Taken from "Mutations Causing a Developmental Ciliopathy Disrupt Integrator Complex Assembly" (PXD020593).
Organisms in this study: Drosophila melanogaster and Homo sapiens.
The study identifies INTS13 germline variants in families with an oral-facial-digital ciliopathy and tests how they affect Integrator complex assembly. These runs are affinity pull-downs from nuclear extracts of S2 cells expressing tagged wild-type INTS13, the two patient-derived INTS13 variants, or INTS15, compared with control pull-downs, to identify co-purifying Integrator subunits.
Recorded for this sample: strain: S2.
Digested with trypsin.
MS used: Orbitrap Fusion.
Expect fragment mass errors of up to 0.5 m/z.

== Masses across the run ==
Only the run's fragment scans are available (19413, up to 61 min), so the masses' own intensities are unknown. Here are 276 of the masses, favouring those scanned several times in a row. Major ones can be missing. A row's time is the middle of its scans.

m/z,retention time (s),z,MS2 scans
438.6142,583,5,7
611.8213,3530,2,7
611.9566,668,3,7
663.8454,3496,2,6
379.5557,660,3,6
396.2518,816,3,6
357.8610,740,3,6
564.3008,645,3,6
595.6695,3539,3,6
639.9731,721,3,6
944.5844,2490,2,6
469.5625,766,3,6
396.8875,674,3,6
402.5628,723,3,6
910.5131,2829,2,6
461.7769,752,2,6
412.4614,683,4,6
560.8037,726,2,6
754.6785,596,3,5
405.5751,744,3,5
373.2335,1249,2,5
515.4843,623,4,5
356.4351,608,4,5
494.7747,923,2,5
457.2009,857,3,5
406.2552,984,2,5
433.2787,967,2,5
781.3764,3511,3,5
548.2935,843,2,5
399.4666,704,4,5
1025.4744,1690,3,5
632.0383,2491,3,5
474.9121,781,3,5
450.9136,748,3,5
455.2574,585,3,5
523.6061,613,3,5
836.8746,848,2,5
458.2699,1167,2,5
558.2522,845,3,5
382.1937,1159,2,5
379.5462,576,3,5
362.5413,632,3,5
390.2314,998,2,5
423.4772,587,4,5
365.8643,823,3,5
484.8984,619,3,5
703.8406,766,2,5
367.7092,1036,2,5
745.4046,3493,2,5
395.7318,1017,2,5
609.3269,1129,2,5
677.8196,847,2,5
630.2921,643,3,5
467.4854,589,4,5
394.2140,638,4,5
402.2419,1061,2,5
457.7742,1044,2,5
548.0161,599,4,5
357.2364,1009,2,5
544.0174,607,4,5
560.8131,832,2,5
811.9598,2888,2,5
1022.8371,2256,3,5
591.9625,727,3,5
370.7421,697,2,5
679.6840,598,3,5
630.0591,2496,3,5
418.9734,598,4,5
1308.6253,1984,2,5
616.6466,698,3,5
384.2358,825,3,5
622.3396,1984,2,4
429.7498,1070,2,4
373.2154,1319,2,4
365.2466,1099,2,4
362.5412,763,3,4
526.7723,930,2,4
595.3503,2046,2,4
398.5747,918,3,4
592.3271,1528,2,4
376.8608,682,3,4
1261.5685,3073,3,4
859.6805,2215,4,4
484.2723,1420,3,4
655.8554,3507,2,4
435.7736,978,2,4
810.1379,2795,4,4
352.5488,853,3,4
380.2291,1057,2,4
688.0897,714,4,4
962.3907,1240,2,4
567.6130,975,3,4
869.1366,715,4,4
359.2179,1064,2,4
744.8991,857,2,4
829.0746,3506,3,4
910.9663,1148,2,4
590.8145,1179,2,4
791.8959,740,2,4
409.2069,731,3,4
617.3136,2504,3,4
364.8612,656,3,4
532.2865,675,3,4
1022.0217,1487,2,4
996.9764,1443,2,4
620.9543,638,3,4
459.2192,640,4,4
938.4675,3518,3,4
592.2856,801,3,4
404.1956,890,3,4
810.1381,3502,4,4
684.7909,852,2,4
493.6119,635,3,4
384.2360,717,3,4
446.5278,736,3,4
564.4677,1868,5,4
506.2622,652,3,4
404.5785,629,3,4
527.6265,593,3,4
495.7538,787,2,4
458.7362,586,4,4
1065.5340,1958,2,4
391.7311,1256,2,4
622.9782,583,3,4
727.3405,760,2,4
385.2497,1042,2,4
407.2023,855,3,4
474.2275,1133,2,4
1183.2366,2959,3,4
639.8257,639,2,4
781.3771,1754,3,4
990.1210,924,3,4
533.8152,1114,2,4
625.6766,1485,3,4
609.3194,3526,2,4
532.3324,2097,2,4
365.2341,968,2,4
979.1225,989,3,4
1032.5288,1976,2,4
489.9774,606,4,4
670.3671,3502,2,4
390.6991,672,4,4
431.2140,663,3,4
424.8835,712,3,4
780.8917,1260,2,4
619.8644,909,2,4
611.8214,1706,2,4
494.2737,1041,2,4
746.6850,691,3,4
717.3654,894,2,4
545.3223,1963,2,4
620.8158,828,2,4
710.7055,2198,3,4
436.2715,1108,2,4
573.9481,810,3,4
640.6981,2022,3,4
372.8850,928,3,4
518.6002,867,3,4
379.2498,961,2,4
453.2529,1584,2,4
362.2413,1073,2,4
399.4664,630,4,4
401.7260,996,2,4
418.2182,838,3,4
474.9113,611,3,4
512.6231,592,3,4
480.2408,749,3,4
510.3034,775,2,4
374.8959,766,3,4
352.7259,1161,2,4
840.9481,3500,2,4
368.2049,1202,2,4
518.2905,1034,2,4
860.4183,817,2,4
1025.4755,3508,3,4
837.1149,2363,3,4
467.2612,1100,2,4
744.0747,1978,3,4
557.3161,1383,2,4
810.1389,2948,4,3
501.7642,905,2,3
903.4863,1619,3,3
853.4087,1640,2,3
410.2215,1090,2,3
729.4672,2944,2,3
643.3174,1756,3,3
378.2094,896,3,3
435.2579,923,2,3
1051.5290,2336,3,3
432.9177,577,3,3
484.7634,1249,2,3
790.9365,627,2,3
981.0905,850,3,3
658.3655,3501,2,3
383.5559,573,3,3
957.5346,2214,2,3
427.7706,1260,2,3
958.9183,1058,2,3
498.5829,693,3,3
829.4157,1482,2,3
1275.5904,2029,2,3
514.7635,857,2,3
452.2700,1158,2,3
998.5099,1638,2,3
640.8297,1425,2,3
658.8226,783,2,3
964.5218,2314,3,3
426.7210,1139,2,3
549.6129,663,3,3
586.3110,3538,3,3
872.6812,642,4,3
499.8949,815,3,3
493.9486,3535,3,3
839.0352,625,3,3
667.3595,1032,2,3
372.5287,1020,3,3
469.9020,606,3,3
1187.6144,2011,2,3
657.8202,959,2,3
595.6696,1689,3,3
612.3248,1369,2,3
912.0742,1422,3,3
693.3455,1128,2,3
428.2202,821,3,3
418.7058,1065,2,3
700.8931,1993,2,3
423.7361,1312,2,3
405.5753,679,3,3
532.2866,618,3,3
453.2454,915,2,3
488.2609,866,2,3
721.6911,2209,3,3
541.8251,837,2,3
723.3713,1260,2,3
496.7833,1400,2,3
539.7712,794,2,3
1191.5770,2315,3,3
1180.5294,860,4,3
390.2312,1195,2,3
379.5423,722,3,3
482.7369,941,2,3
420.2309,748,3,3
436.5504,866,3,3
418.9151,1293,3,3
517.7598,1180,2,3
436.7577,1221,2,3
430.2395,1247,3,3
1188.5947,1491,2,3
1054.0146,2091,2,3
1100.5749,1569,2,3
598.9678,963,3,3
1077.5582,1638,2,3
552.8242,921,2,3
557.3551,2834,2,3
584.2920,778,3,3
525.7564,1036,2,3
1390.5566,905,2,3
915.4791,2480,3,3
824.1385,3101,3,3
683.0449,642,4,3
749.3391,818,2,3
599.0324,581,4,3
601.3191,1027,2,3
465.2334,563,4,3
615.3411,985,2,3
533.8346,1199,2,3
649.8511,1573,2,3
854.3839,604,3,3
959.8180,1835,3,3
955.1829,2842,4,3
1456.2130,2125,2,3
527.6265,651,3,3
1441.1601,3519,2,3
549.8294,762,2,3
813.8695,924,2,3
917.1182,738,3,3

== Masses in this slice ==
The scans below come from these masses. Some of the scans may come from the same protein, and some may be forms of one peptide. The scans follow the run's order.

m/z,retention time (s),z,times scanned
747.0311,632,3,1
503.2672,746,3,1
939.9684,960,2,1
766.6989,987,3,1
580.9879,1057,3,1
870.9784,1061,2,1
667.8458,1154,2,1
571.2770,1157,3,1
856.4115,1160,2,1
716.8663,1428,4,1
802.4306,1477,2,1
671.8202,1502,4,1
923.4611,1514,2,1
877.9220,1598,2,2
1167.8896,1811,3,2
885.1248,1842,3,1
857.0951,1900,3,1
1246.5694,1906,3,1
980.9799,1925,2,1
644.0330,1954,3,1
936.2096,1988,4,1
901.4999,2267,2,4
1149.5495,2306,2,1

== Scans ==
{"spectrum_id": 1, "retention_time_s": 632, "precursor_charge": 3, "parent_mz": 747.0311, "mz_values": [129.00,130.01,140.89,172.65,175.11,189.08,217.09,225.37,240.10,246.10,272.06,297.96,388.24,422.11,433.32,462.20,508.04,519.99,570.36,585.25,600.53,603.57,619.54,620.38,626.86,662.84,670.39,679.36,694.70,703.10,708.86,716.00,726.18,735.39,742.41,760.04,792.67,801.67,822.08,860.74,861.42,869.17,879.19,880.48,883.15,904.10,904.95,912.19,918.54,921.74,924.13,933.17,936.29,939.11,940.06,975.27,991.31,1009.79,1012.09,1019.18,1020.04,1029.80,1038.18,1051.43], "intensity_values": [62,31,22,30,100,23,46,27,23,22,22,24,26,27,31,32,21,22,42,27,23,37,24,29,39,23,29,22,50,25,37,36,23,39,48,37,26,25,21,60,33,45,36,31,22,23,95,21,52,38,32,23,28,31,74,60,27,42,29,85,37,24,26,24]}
Peaks accounted for: {"y1 +R": 175.11, "y2 +A": 246.10, "y13++": 760.04, "y15++ +TT": 860.74, "y16+++ +S": 603.57, "y17++ +A": 940.06, "y19++ +SA": 1019.18, "b7": 620.38, "b10 +TTN": 936.29, "b3-H2O": 272.06}
Proposed peptide: TTSAASTTTNSQNKEEQTIAR, probability 0.99

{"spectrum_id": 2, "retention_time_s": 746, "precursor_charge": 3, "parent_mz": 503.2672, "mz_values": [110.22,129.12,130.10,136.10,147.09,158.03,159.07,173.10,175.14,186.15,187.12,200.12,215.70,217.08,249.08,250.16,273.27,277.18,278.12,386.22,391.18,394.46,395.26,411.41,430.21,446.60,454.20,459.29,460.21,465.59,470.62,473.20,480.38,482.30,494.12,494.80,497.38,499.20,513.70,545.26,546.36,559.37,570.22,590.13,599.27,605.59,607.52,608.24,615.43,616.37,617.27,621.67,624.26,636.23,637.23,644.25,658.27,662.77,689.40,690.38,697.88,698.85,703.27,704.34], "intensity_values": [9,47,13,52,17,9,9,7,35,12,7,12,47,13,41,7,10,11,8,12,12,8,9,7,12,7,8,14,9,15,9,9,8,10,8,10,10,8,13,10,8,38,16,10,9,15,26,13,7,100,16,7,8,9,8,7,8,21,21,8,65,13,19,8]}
Peaks accounted for: {"y1 +R": 175.14, "y3 +VR": 430.21, "y3++": 215.70, "y4 +D": 545.26, "y4++": 273.27, "y6++ +ED": 395.26, "y7++ +K": 459.29, "y9++ +LS": 559.37, "y10++ +N": 616.37, "y10+++": 411.41, "y11++ +Y": 697.88, "b2 +LY": 277.18, "b3 +N": 391.18, "b8++": 482.30, "a2": 249.08, "p-H2O+++": 497.38, "imm(Y)": 136.10}
Proposed peptide: LYNLSKEDDVRR, probability 0.99

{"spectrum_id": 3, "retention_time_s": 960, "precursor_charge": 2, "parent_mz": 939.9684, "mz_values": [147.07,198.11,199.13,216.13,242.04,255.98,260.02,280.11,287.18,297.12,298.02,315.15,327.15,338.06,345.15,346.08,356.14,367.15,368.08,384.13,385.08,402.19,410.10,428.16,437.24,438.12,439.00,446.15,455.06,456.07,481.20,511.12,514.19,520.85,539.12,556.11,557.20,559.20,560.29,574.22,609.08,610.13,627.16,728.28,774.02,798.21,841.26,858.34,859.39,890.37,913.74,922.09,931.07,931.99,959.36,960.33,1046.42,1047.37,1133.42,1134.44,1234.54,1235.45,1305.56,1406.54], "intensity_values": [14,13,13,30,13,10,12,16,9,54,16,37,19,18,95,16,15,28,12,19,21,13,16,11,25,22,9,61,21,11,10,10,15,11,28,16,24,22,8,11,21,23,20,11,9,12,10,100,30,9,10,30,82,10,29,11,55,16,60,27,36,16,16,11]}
Peaks accounted for: {"y1 +K": 147.07, "y3 +PT": 345.15, "y4 +T": 446.15, "y5 +I": 559.20, "y8 +PSD": 858.34, "y9 +T": 959.36, "y10 +S": 1046.42, "y11 +S": 1133.42, "y12 +T": 1234.54, "y13 +A": 1305.56, "y14 +T": 1406.54, "b2 +QS": 216.13, "b3 +V": 315.15, "b4 +S": 402.19, "b6 +AT": 574.22, "y3-H2O": 327.15, "y4-H2O": 428.16, "b3-H2O": 297.12, "b4-H2O": 384.13, "b4-NH3": 385.08, "b5-H2O": 455.06, "b6-H2O": 556.11, "b6-NH3": 557.20, "b7-H2O": 627.16, "b8-H2O": 728.28, "a3": 287.18, "p-H2O++": 931.07, "y5 isotope": 560.29, "y8 isotope": 859.39, "y9 isotope": 960.33, "y10 isotope": 1047.37, "y11 isotope": 1134.44, "y12 isotope": 1235.45}
Proposed peptide: QSVSATATSSTPSDITPTK, probability 0.99

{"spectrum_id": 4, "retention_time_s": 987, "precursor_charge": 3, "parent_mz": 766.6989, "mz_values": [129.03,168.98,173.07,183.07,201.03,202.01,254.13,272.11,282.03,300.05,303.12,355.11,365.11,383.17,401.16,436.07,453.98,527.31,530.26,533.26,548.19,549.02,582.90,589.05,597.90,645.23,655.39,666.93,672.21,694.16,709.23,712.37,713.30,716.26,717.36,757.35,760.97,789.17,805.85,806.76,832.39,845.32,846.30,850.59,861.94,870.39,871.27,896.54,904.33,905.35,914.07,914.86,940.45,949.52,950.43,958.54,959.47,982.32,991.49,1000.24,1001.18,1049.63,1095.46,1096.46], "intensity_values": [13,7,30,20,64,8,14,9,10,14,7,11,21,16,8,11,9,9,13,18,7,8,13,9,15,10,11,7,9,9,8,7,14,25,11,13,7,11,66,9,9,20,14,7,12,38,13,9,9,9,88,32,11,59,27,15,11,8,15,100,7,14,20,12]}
Peaks accounted for: {"y2 +RK": 303.12, "y4 +NI": 530.26, "y5 +D": 645.23, "y6 +A": 716.26, "y7 +E": 845.32, "y8 +L": 958.54, "y9 +H": 1095.46, "y9++": 548.19, "y10++ +V": 597.90, "y11++ +D": 655.39, "y12++ +D": 713.30, "y14++ +GE": 805.85, "y15++ +E": 870.39, "y16++ +S": 914.07, "y17++ +A": 949.52, "y18++ +T": 1000.24, "y18+++": 666.93, "y19++ +V": 1049.63, "b2 +EA": 201.03, "b3 +V": 300.05, "b4 +T": 401.16, "y1-H2O": 129.03, "b2-H2O": 183.07, "b3-H2O": 282.03, "b4-H2O": 383.17, "a2": 173.07, "a3": 272.11, "y8-H2O or y17-H2O++": 940.45, "p-H2O+++": 760.97, "y6 isotope": 717.36, "y8 isotope": 959.47, "y9 isotope": 1096.46}
Proposed peptide: EAVTASEGEDDVHLEADNIRK, probability 0.99

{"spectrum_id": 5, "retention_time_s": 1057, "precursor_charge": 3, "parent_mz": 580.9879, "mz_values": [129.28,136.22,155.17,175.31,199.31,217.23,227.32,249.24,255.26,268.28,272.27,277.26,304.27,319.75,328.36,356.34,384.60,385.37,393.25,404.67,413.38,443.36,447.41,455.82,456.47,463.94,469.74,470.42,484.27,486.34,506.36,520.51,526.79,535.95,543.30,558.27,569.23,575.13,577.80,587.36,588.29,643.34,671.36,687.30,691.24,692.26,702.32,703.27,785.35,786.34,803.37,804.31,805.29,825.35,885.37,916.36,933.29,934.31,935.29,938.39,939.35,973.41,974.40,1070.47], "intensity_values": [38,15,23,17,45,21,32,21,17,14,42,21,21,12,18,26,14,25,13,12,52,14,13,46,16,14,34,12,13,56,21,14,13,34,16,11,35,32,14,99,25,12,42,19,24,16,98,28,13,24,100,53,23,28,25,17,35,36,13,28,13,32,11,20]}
Peaks accounted for: {"y1 +R": 175.31, "y2 +P": 272.27, "y3 +I": 385.37, "y4 +T": 486.34, "y5 +T": 587.36, "y6 +D": 702.32, "y7 +T": 803.37, "y8 +L": 916.36, "y9 +G": 973.41, "y10 +P": 1070.47, "y10++": 535.95, "b4": 443.36, "b5 +D": 558.27, "b6 +I": 671.36, "b7++ +P": 384.60, "b8 +G": 825.35, "b8++": 413.38, "b9 +L": 938.39, "b9++": 469.74, "b10++ +T": 520.51, "b11++ +D": 577.80, "y7-H2O": 785.35, "y7-NH3": 786.34, "a6": 643.34, "p-H2O+++": 575.13, "y5 isotope": 588.29, "y6 isotope": 703.27, "y7 isotope": 804.31, "b9 isotope": 939.35, "y9 isotope": 974.40}
Proposed peptide: KGEKDIPGLTDTTIPR, probability 0.99

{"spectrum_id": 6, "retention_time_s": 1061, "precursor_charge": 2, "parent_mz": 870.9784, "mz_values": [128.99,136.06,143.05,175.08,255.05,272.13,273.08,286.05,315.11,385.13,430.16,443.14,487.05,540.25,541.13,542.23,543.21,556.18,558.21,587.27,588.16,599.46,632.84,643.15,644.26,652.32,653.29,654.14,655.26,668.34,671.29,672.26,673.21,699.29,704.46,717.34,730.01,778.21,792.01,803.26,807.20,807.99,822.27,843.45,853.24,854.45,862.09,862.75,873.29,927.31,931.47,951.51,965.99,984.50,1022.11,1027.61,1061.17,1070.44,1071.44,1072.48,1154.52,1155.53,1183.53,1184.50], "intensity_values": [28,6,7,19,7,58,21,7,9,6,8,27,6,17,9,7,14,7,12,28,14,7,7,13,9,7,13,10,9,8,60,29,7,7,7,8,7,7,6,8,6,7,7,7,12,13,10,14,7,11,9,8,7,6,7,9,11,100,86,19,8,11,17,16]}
The same neutral mass as scan 5, in a different charge state and at about the same time. Shared peaks include that scan's b5, b6, y1, y2, y3, y5, y7 and y10.
Peaks accounted for: {"y1 +R": 175.08, "y2 +P": 272.13, "y3 +I": 385.13, "y5 +TT": 587.27, "y7 +TD": 803.26, "y10 +PGL": 1070.44, "y11 +I": 1183.53, "b3 +KGE": 315.11, "b4 +K": 443.14, "b5 +D": 558.21, "b6 +I": 671.29, "b11": 1154.52, "y2-NH3": 255.05, "b5-H2O": 540.25, "b6-H2O": 653.29, "p-H2O++": 862.09, "y5 isotope": 588.16, "b6 isotope": 672.26, "y10 isotope": 1071.44, "y11 isotope": 1184.50}
Proposed peptide: KGEKDIPGLTDTTIPR, probability 0.99

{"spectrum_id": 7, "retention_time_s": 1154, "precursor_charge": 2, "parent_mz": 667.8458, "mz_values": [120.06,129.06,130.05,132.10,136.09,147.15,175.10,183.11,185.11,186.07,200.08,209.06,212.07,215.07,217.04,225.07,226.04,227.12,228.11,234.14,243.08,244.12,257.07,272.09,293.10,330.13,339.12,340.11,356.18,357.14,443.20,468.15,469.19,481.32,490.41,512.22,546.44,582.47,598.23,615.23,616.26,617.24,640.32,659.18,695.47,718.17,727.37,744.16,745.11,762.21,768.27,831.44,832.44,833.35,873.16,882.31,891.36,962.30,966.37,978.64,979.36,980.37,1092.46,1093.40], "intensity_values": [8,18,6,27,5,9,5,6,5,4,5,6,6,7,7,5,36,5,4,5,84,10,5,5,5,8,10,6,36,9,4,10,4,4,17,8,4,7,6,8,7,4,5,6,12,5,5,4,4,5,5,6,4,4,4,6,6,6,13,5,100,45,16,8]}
Peaks accounted for: {"y1 +K": 147.15, "y4 +FFA": 512.22, "y5 +Q": 640.32, "y6 +Q": 768.27, "y7 +N": 882.31, "y8 +P": 979.36, "y8++": 490.41, "y9 +I": 1092.46, "b2 +NQ": 243.08, "b3 +I": 356.18, "b6 +PNQ": 695.47, "y1-H2O": 129.06, "y2-H2O": 200.08, "b2-H2O": 225.07, "b2-NH3": 226.04, "b3-NH3": 339.12, "a2": 215.07, "imm(F)": 120.06, "b3 isotope": 357.14, "y8 isotope": 980.37, "y9 isotope": 1093.40}
Proposed peptide: NQIPNQQFFAK, probability 0.99

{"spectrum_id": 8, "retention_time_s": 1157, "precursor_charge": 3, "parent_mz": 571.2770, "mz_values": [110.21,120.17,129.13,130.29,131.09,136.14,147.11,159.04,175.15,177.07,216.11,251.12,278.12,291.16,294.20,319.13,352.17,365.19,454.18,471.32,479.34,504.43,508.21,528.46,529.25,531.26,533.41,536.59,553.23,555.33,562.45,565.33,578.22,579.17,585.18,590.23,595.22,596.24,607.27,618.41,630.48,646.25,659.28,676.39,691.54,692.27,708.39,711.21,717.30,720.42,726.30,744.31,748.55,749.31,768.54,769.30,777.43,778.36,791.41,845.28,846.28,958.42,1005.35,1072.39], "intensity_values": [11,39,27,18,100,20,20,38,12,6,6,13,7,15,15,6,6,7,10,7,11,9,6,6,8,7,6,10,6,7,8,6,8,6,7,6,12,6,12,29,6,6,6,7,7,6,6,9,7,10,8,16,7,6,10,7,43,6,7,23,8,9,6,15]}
Peaks accounted for: {"y1 +K": 147.11, "y2 +F": 294.20, "y3 +A": 365.19, "y4 +N": 479.34, "y5 +Q": 607.27, "y6 +H": 744.31, "y7 +T": 845.28, "y8 +L": 958.42, "y9 +N": 1072.39, "y10++ +Y": 618.41, "y12++ +GF": 720.42, "y14++ +GG": 777.43, "b2 +SA": 159.04, "b3 +G": 216.11, "b11++": 553.23, "y1-H2O": 129.13, "y5-NH3": 590.23, "y6-H2O": 726.30, "y14-H2O++": 768.54, "a2": 131.09, "y9++ or y15-H2O+++": 536.59, "imm(H)": 110.21, "imm(F)": 120.17, "imm(Y)": 136.14, "y7 isotope": 846.28}
Proposed peptide: SAGGGFYNLTHQNAFK, probability 0.99

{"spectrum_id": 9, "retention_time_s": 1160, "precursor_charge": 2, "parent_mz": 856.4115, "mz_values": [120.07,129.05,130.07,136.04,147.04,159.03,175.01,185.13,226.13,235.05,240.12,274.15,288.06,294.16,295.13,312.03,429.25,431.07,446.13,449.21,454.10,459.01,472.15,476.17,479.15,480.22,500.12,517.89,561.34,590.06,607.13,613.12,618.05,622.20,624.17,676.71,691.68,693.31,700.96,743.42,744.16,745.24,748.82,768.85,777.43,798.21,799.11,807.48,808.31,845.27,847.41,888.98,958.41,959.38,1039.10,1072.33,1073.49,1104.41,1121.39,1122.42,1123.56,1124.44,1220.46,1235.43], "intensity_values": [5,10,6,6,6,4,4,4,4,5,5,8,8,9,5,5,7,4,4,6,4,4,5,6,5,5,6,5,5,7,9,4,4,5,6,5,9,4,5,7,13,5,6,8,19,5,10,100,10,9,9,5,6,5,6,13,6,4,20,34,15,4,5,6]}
Same neutral mass as scan 8, in a different charge state and at about the same time. Recurring here: that scan's y2, y4, y5, y6, y7, y8, y9 and y14++.
Peaks accounted for: {"y1 +K": 147.04, "y2 +F": 294.16, "y4 +NA": 479.15, "y5 +Q": 607.13, "y6 +H": 744.16, "y7 +T": 845.27, "y8 +L": 958.41, "y9 +N": 1072.33, "y10 +Y": 1235.43, "y11++ +F": 691.68, "y13++ +GG": 748.82, "y14++ +G": 777.43, "b2 +SA": 159.03, "y1-H2O": 129.05, "y5-NH3": 590.06, "b5-H2O": 312.03, "b6-H2O": 459.01, "b7-H2O": 622.20, "a6": 449.21, "p-H2O++": 847.41, "imm(F)": 120.07, "imm(Y)": 136.04, "y6 isotope": 745.24, "y9 isotope": 1073.49}
Proposed peptide: SAGGGFYNLTHQNAFK, probability 0.99

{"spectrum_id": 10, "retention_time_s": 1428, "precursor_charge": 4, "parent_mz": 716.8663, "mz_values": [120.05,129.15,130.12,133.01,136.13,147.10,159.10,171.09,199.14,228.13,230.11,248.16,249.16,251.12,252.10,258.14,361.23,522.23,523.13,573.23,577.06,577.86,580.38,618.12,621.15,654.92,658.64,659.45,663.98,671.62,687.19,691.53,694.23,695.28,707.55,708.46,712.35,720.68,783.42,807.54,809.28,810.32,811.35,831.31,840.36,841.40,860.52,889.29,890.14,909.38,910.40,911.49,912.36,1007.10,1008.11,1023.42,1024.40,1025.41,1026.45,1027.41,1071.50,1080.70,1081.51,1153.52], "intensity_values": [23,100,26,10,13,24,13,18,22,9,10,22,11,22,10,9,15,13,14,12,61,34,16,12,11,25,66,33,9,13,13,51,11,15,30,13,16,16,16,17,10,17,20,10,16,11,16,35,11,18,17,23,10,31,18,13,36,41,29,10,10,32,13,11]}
Peaks accounted for: {"y1 +K": 147.10, "y5": 573.23, "y7 +PL": 783.42, "y8 +G": 840.36, "y9 +A": 911.49, "y13++": 654.92, "y20++": 1007.10, "y21++ +F": 1080.70, "y23+++ +FI": 807.54, "y24+++ +A": 831.31, "y26+++ +SS": 889.29, "b2 +TP": 199.14, "y1-H2O": 129.15, "a2": 171.09, "a3 or y2-NH3": 258.14, "p-H2O++++": 712.35, "imm(F)": 120.05, "y9 isotope": 912.36}
Proposed peptide: TPSSAFIFGSTDKSEPGKDAGPLANLQK with an M+1 precursor, probability 0.90

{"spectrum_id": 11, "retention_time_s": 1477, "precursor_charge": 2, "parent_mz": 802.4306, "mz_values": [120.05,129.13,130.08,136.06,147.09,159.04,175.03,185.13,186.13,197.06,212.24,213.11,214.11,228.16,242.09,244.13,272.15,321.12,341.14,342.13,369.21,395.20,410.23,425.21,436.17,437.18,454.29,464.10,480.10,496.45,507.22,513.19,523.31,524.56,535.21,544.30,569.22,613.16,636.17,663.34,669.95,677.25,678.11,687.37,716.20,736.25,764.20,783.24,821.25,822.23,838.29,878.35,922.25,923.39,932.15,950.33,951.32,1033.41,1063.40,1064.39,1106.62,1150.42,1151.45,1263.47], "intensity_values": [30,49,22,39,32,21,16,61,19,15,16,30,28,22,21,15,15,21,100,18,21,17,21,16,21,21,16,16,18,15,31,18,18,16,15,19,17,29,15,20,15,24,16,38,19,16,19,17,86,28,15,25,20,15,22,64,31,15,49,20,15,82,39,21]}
Peaks accounted for: {"y1 +K": 147.09, "y3 +SS": 321.12, "y5 +AD": 507.22, "y7 +GL": 677.25, "y8 +S": 764.20, "y9 +G": 821.25, "y10 +E": 950.33, "y11 +L": 1063.40, "y12 +S": 1150.42, "y13 +L": 1263.47, "b2 +LV": 213.11, "b3 +Q": 341.14, "b4 +L": 454.29, "b7 +SLE": 783.24, "y14-H2O++": 687.37, "b4-NH3": 437.18, "a2": 185.13, "a5": 513.19, "b4-H2O or y4": 436.17, "b5-H2O or y11-H2O++": 523.31, "y9 isotope": 822.23, "y10 isotope": 951.32, "y11 isotope": 1064.39, "y12 isotope": 1151.45}
Proposed peptide: LVQLSLEGSGLADSSK, probability 0.99

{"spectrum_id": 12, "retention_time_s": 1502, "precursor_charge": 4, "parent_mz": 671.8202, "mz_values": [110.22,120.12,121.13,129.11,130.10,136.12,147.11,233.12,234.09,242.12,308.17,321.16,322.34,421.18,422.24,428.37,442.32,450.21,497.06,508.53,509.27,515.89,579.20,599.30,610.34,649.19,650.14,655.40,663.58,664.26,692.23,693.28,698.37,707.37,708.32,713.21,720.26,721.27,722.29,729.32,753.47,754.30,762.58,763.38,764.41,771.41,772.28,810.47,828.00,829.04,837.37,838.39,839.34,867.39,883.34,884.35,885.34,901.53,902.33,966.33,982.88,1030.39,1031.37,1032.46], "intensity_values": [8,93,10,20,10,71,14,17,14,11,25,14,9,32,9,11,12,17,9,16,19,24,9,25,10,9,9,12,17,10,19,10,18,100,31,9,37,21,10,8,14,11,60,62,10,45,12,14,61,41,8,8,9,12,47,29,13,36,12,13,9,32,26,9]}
Peaks accounted for: {"y1 +K": 147.11, "y2 +S": 234.09, "y3 +S": 321.16, "y4 +E": 450.21, "y5 +E": 579.20, "y6 +L": 692.23, "y8 +HH": 966.33, "y10++ +AC(+57.02)": 599.30, "y11++ +E": 663.58, "y12++ +S": 707.37, "y13++ +Q": 771.41, "y14++ +L": 828.00, "y15++ +F": 901.53, "y16++ +Y": 982.88, "b3 +GLH": 308.17, "b4 +L": 421.18, "b6 +PM": 649.19, "b7 +A": 720.26, "b8 +Y": 883.34, "b8++": 442.32, "b9 +F": 1030.39, "b9++": 515.89, "imm(F)": 120.12, "imm(Y)": 136.12, "b4 isotope": 422.24, "y6 isotope": 693.28, "b7 isotope": 721.27, "b8 isotope": 884.35, "b9 isotope": 1031.37}
Proposed peptide: GLHLPMAYFLQSEAC(+57.02)HHLEESSK, probability 0.99

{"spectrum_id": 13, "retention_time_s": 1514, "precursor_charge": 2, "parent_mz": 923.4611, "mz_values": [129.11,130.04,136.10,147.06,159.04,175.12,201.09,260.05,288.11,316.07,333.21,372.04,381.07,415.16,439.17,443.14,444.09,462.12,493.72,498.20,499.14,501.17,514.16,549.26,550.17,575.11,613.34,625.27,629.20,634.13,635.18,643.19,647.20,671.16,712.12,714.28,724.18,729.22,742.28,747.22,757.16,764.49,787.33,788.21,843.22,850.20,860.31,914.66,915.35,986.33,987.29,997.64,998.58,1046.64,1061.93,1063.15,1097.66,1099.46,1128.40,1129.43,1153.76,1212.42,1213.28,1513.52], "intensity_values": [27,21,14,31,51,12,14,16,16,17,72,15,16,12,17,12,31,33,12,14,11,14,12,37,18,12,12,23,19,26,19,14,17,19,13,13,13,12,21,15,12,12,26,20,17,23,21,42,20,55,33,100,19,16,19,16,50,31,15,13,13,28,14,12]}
Peaks accounted for: {"y1 +K": 147.06, "y2 +W": 333.21, "y3 +E": 462.12, "y5 +GD": 634.13, "y6 +L": 747.22, "y7 +I": 860.31, "b2 +RM": 288.11, "b6": 671.16, "b9 +EAD": 986.33, "b9++": 493.72, "b10 +I": 1099.46, "b11 +L": 1212.42, "b14 +GDE": 1513.52, "y2-NH3": 316.07, "y3-H2O": 444.09, "y6-H2O": 729.22, "a2": 260.05, "a6": 643.19, "a1 or y1-H2O": 129.11, "p-H2O++": 914.66, "imm(W)": 159.04, "b9 isotope": 987.29, "b11 isotope": 1213.28}
Proposed peptide: RMGQVVEADILGDEWK, probability 0.99

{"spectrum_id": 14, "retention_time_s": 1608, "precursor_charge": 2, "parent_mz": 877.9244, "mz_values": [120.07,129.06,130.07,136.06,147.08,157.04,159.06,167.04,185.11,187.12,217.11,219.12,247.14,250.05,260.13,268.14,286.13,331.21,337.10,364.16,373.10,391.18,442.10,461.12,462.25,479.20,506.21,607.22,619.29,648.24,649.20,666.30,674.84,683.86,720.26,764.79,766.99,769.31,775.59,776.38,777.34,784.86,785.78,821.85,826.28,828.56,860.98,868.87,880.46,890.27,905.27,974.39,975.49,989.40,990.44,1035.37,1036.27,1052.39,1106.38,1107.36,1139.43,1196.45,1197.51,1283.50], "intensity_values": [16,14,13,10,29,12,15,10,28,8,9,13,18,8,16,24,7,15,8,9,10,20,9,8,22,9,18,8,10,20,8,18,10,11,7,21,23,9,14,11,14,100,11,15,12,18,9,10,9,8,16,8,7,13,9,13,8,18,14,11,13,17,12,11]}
Peaks accounted for: {"y1 +K": 147.08, "y2 +I": 260.13, "y3 +A": 331.21, "y4 +M": 462.25, "y5 +W": 648.24, "y6 +E": 777.34, "y7 +Q": 905.27, "y8 +F": 1052.39, "y9 +S": 1139.43, "y10 +G": 1196.45, "y11 +S": 1283.50, "y14++ +PST": 784.86, "y15++ +S": 828.56, "b2 +VS": 187.12, "y1-H2O": 129.06, "p-H2O++": 868.87, "imm(F)": 120.07, "y5 isotope": 649.20, "y10 isotope": 1197.51}
Proposed peptide: VSPSTSGSFQEWMAIK, probability 0.99

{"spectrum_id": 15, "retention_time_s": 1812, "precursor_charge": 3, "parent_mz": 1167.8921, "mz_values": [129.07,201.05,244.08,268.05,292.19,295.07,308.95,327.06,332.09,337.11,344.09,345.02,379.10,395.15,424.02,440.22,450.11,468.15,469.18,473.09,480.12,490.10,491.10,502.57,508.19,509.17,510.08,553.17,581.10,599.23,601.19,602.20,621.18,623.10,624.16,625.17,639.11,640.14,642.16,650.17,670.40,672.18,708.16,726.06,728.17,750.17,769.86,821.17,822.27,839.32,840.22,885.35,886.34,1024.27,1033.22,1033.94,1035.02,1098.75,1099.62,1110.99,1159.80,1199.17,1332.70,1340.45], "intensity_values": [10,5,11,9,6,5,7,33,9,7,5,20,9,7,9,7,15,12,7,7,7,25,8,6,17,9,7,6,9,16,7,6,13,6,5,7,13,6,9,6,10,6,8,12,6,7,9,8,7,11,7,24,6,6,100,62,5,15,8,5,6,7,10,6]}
Peaks accounted for: {"y2 +PK": 244.08, "y4 +TK": 473.09, "y8": 885.35, "y12++": 670.40, "y19++": 1033.22, "y20++ +M": 1098.75, "b3 +ESQ": 345.02, "b4 +Y": 508.19, "b5 +M": 639.11, "b7 +EA": 839.32, "y1-H2O": 129.07, "b3-H2O": 327.06, "b4-H2O": 490.10, "b5-H2O": 621.18, "b6-H2O": 750.17, "b7-H2O": 821.17, "a4": 480.12, "b5 isotope": 640.14, "b7 isotope": 840.22, "y8 isotope": 886.34}
Proposed peptide: ESQYMEAPVASLMPPAELMSPQTQPADETKPK, probability 0.90

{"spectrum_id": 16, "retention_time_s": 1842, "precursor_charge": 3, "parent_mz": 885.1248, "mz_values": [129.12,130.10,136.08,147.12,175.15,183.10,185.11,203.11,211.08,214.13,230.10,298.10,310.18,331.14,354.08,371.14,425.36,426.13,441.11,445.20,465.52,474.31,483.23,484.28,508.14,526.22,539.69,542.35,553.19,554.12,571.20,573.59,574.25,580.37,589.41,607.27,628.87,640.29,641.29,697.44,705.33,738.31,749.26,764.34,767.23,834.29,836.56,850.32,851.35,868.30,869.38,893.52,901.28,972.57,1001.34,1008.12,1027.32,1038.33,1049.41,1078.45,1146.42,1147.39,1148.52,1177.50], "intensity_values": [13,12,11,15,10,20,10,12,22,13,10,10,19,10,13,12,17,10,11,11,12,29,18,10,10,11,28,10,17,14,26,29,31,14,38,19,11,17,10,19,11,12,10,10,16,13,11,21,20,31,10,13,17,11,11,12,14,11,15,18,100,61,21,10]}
Peaks accounted for: {"y1 +K": 147.12, "y4 +QAV": 445.20, "y5 +E": 574.25, "y6 +M": 705.33, "y7 +E": 834.29, "y9 +SQ": 1049.41, "y10 +P": 1146.42, "y16++": 893.52, "b3 +QLE": 371.14, "b5 +VT": 571.20, "b7 +PV": 767.23, "b8 +T": 868.30, "b10 +PI": 1078.45, "b11 +V": 1177.50, "b11++": 589.41, "b3-NH3": 354.08, "b5-H2O": 553.19, "b7-H2O": 749.26, "b8-H2O": 850.32, "a2": 214.13, "b8 isotope": 869.38, "y10 isotope": 1147.39}
Proposed peptide: QLEVTPVTPIVMAQPSQEMEQAVK, probability 0.99

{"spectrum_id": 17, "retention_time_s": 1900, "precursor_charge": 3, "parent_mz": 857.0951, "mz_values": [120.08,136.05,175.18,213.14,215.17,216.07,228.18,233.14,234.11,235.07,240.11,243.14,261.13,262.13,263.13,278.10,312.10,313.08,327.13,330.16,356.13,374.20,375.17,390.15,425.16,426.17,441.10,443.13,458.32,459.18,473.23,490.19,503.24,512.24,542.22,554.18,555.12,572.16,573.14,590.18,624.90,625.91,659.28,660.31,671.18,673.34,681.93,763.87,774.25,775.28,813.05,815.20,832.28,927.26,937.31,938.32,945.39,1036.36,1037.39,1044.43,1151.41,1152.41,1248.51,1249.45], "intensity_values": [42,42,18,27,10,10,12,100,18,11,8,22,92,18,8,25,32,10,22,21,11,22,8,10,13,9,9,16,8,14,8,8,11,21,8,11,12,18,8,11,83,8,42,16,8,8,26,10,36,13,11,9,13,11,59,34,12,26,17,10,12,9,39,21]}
Peaks accounted for: {"y1 +R": 175.18, "y2 +H": 312.10, "y3 +I": 425.16, "y3++": 213.14, "y4 +S": 512.24, "y5 +F": 659.28, "y5++": 330.16, "y6 +D": 774.25, "y7 +Y": 937.31, "y8 +V": 1036.36, "y9 +D": 1151.41, "y10 +P": 1248.51, "y10++": 624.90, "y11++ +N": 681.93, "y13++ +VY": 813.05, "y13+++": 542.22, "b2 +LF": 261.13, "b3 +L": 374.20, "b4 +E": 503.24, "b5 +S": 590.18, "b7 +QN": 832.28, "b8 +L": 945.39, "b9 +V": 1044.43, "b3-H2O": 356.13, "b5-H2O": 572.16, "a2": 233.14, "imm(F)": 120.08, "imm(Y)": 136.05, "b3 isotope": 375.17, "b5-H2O isotope": 573.14, "y5 isotope": 660.31, "y6 isotope": 775.28, "y7 isotope": 938.32, "y8 isotope": 1037.39, "y9 isotope": 1152.41, "y10 isotope": 1249.45}
Proposed peptide: LFLESQNLVYNPDVYDFSIHR, probability 0.99

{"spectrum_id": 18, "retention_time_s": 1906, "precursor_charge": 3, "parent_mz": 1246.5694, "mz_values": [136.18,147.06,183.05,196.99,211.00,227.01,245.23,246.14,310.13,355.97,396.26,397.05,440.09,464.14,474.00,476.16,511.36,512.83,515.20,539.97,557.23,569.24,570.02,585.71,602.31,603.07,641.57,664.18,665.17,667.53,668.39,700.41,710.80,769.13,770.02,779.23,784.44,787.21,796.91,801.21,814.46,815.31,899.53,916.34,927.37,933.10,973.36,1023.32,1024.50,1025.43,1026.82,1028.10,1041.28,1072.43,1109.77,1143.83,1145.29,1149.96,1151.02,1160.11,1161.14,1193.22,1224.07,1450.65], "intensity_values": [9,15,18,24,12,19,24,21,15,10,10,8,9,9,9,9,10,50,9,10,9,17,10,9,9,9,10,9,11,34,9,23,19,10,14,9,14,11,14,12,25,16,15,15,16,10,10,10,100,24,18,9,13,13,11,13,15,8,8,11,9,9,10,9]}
Peaks accounted for: {"y1 +K": 147.06, "y2 +V": 246.14, "y5 +KID": 602.31, "y7 +PD": 814.46, "y8 +L": 927.37, "y9 +P": 1024.50, "y9++": 512.83, "y12++ +PVI": 667.53, "y14++ +FS": 784.44, "y17++ +NTY": 973.36, "y21++": 1224.07, "b5": 603.07, "b2-H2O": 227.01, "b3-H2O": 355.97, "b7-H2O": 787.21, "b19-H2O++": 1149.96, "y16++ or b8-NH3": 916.34, "imm(Y)": 136.18, "y7 isotope": 815.31, "y9 isotope": 1025.43}
Proposed peptide: EDEDNDSQEVEEEENNTYFSPVIPLPDKIDVK with an M+1 precursor, probability 0.98

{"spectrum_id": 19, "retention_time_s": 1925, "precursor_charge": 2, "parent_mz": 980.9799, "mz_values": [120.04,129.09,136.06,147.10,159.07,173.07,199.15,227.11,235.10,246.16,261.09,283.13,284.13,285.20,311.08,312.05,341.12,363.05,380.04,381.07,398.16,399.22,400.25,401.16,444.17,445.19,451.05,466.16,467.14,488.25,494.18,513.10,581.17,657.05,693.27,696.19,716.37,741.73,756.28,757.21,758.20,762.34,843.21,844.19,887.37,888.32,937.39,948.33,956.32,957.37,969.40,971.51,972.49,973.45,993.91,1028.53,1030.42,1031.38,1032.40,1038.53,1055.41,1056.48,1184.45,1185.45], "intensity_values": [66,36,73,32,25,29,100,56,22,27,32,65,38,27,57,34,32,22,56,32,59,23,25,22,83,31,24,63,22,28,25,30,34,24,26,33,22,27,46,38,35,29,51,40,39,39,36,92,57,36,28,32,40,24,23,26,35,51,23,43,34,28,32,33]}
Peaks accounted for: {"y1 +K": 147.10, "y2 +V": 246.16, "y4 +GY": 466.16, "y5 +D": 581.17, "y6 +D": 696.19, "y7 +F": 843.21, "y8 +L": 956.32, "y9 +V": 1055.41, "y10 +E": 1184.45, "b2 +LL": 227.11, "b4 +GN": 398.16, "b5 +D": 513.10, "y1-H2O": 129.09, "b8-H2O": 888.32, "a2": 199.15, "imm(F)": 120.04, "imm(Y)": 136.06, "y4 isotope": 467.14, "y8 isotope": 957.37, "y9 isotope": 1056.48}
Proposed peptide: LLGNDTYEVLFDDGYVK, probability 0.99

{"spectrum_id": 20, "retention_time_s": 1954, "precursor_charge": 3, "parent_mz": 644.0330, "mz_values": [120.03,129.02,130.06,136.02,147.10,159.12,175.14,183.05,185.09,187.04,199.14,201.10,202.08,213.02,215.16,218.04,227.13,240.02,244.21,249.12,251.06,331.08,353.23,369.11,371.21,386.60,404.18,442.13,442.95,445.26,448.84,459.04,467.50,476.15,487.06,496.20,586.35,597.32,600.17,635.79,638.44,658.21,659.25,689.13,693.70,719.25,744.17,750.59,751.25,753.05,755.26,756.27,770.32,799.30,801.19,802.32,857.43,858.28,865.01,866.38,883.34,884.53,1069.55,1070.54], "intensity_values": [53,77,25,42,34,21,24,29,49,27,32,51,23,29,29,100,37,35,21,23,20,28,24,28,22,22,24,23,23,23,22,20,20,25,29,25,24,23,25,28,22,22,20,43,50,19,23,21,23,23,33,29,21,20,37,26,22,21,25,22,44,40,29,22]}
Peaks accounted for: {"y1 +K": 147.10, "y4 +VLK": 487.06, "y4++": 244.21, "y5 +V": 586.35, "y7 +AL": 770.32, "y8 +L": 883.34, "y10 +SV": 1069.55, "y12++ +NM": 658.21, "y13++ +A": 693.70, "y14++ +D": 751.25, "y16++ +IV": 857.43, "b2 +GC(+57.02)": 218.04, "b3 +I": 331.08, "y1-H2O": 129.02, "y3-NH3": 371.21, "y10 isotope": 1070.54}
Proposed peptide: GC(+57.02)IVDANMSVLALVVLKK, probability 0.99

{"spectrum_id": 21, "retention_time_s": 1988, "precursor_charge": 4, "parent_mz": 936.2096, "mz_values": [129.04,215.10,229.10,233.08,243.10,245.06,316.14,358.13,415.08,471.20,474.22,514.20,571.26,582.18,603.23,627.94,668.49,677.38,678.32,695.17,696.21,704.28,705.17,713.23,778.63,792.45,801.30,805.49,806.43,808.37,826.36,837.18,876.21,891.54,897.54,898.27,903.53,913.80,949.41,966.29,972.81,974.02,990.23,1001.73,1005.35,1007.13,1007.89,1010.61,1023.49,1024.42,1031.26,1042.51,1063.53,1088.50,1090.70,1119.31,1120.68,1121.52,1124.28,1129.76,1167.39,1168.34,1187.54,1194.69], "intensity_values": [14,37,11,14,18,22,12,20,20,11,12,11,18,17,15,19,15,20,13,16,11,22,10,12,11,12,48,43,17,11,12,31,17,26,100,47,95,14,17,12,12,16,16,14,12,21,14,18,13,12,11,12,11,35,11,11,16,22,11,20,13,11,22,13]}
Peaks accounted for: {"y4": 474.22, "y5 +E": 603.23, "y6 +T": 704.28, "y7 +T": 805.49, "y10 +ENA": 1119.31, "y12++ +SE": 668.49, "y19++": 1088.50, "y21++ +PD": 1194.69, "y25+++": 949.41, "y27+++ +IA": 1010.61, "y30+++ +DEL": 1129.76, "y31+++ +L": 1167.39, "b2 +EL": 243.10, "b4 +LD": 471.20, "b6 +EL": 713.23, "b7 +I": 826.36, "b8 +A": 897.54, "b19++": 1090.70, "b5-H2O": 582.18, "b7-H2O": 808.37, "b16-H2O++": 903.53, "a2": 215.10, "y6 isotope": 705.17, "y7 isotope": 806.43}
Proposed peptide: ELLDELIAEAEKPDQEKDIVQSEENATTEALDR, probability 0.99

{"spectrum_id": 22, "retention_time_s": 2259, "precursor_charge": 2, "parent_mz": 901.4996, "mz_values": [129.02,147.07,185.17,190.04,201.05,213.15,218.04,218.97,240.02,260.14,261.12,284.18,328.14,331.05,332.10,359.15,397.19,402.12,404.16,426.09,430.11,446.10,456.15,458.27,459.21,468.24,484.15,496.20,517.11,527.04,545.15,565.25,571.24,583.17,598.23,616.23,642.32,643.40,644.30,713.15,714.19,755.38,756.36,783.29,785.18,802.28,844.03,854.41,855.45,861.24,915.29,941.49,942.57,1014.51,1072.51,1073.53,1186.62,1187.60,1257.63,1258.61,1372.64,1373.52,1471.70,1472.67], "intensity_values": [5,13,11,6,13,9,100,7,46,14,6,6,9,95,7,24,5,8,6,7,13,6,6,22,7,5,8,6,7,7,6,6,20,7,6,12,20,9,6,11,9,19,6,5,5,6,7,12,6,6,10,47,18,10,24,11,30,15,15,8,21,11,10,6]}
Against scan 20, this peptide measures about 128.09 Da lighter. Recurring here: that scan's b2, b3 and y1. Shifted by that mass: that scan's y4 to 359.15 (y3 here), y5 to 458.27 (y4 here), y7 to 642.32 (y6 here), y8 to 755.38 (y7 here), y10 to 941.49 (y9 here).
Peaks accounted for: {"y1 +K": 147.07, "y2 +L": 260.14, "y3 +V": 359.15, "y4 +V": 458.27, "y5 +L": 571.24, "y6 +A": 642.32, "y7 +L": 755.38, "y8 +V": 854.41, "y9 +S": 941.49, "y10 +M": 1072.51, "y11 +N": 1186.62, "y12 +A": 1257.63, "y13 +D": 1372.64, "y14 +V": 1471.70, "b2 +GC(+57.02)": 218.04, "b3 +I": 331.05, "b4 +V": 430.11, "b5 +D": 545.15, "b6 +A": 616.23, "b8 +NM": 861.24, "y1-H2O": 129.02, "b5-H2O": 527.04, "b6-H2O": 598.23, "b7-NH3": 713.15, "a2": 190.04, "a4": 402.12, "a5": 517.11, "y4 isotope": 459.21, "y6 isotope": 643.40, "y7 isotope": 756.36, "y8 isotope": 855.45, "y9 isotope": 942.57, "y10 isotope": 1073.53, "y11 isotope": 1187.60, "y12 isotope": 1258.61, "y13 isotope": 1373.52, "y14 isotope": 1472.67}
Proposed peptide: GC(+57.02)IVDANMSVLALVVLK, probability 0.99

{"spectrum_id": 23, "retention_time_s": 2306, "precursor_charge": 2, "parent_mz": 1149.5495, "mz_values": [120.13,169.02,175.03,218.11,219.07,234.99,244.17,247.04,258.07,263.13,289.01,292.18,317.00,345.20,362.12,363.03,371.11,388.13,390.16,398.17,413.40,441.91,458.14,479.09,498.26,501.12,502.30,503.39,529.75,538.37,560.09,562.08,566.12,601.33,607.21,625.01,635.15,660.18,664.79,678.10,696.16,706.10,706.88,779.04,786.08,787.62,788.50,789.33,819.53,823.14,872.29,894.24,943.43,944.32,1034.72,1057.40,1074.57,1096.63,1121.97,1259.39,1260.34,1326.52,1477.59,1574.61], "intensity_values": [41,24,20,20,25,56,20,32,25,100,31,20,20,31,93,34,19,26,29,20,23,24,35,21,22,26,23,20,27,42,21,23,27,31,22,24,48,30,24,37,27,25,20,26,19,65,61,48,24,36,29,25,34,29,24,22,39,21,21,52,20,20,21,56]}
Peaks accounted for: {"y2 +AK": 218.11, "y3 +A": 289.01, "y4 +T": 390.16, "y8": 872.29, "y9 +A": 943.43, "y10 +M": 1074.57, "y12 +GQ": 1259.39, "y14 +AF": 1477.59, "y15 +P": 1574.61, "y16++ +A": 823.14, "b2 +DF": 263.13, "b3 +V": 362.12, "b5 +FG": 566.12, "b11": 1096.63, "y6-NH3": 607.21, "y10-NH3": 1057.40, "y15-H2O++": 779.04, "b6-H2O": 635.15, "b7-H2O": 706.10, "a2": 234.99, "a7": 696.16, "imm(F)": 120.13, "y12 isotope": 1260.34}
Proposed peptide: DFVFGSAPAFGQMATFSFTAAK, probability 0.99

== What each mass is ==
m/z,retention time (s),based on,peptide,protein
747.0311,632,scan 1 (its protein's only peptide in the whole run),TTSAASTTTNSQNKEEQTIAR,obe (rests on one peptide)
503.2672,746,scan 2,LYNLSKEDDVRR,RpS6
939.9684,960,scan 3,QSVSATATSSTPSDITPTK,MBD-R2
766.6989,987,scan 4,EAVTASEGEDDVHLEADNIRK,Cp190
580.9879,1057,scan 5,KGEKDIPGLTDTTIPR,RpS6
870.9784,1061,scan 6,KGEKDIPGLTDTTIPR,RpS6
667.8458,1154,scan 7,NQIPNQQFFAK,MBD-R2
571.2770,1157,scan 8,SAGGGFYNLTHQNAFK,Nup358
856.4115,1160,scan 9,SAGGGFYNLTHQNAFK,Nup358
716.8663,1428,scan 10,TPSSAFIFGSTDKSEPGKDAGPLANLQK with an M+1 precursor,Nup358
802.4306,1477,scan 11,LVQLSLEGSGLADSSK,Nup358
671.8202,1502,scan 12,GLHLPMAYFLQSEAC(+57.02)HHLEESSK,Nup358
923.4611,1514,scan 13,RMGQVVEADILGDEWK,RpS6
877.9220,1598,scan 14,VSPSTSGSFQEWMAIK,MBD-R2
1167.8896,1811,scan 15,ESQYMEAPVASLMPPAELMSPQTQPADETKPK,MBD-R2
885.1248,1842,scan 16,QLEVTPVTPIVMAQPSQEMEQAVK,Nup358
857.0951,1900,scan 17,LFLESQNLVYNPDVYDFSIHR,MBD-R2
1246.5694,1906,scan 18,EDEDNDSQEVEEEENNTYFSPVIPLPDKIDVK with an M+1 precursor,Nup358
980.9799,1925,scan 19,LLGNDTYEVLFDDGYVK,MBD-R2
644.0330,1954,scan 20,GC(+57.02)IVDANMSVLALVVLKK,RpS6
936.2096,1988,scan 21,ELLDELIAEAEKPDQEKDIVQSEENATTEALDR,Cp190
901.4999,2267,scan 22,GC(+57.02)IVDANMSVLALVVLK,RpS6
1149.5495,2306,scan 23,DFVFGSAPAFGQMATFSFTAAK,Nup358

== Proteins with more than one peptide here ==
- Scans 2, 5, 6, 13, 20 and 22: 5 peptides of Small ribosomal subunit protein eS6 (RpS6, P29327). These scans cover residues 31-46, 99-131 and 144-155 of its 248 residues.
- Scans 3, 7, 14, 15, 17 and 19: 6 peptides of Protein MBD-R2 (MBD-R2, Q9VGA4). These scans cover residues 257-272, 311-327, 493-513, 566-597, 700-710 and 725-743 of its 1169 residues.
- Scans 4 and 21: 2 peptides of Centrosome-associated zinc finger protein Cp190 (Cp190, Q24478). These scans cover residues 933-986 of its 1096 residues.
- Scans 8, 9, 10, 11, 12, 16, 18 and 23: 7 peptides of E3 SUMO-protein ligase RanBP2 (Nup358, A0A0B4K7J2). These scans cover residues 253-268, 734-756, 841-864, 2002-2033, 2253-2280, 2412-2433 and 2515-2530 of its 2718 residues.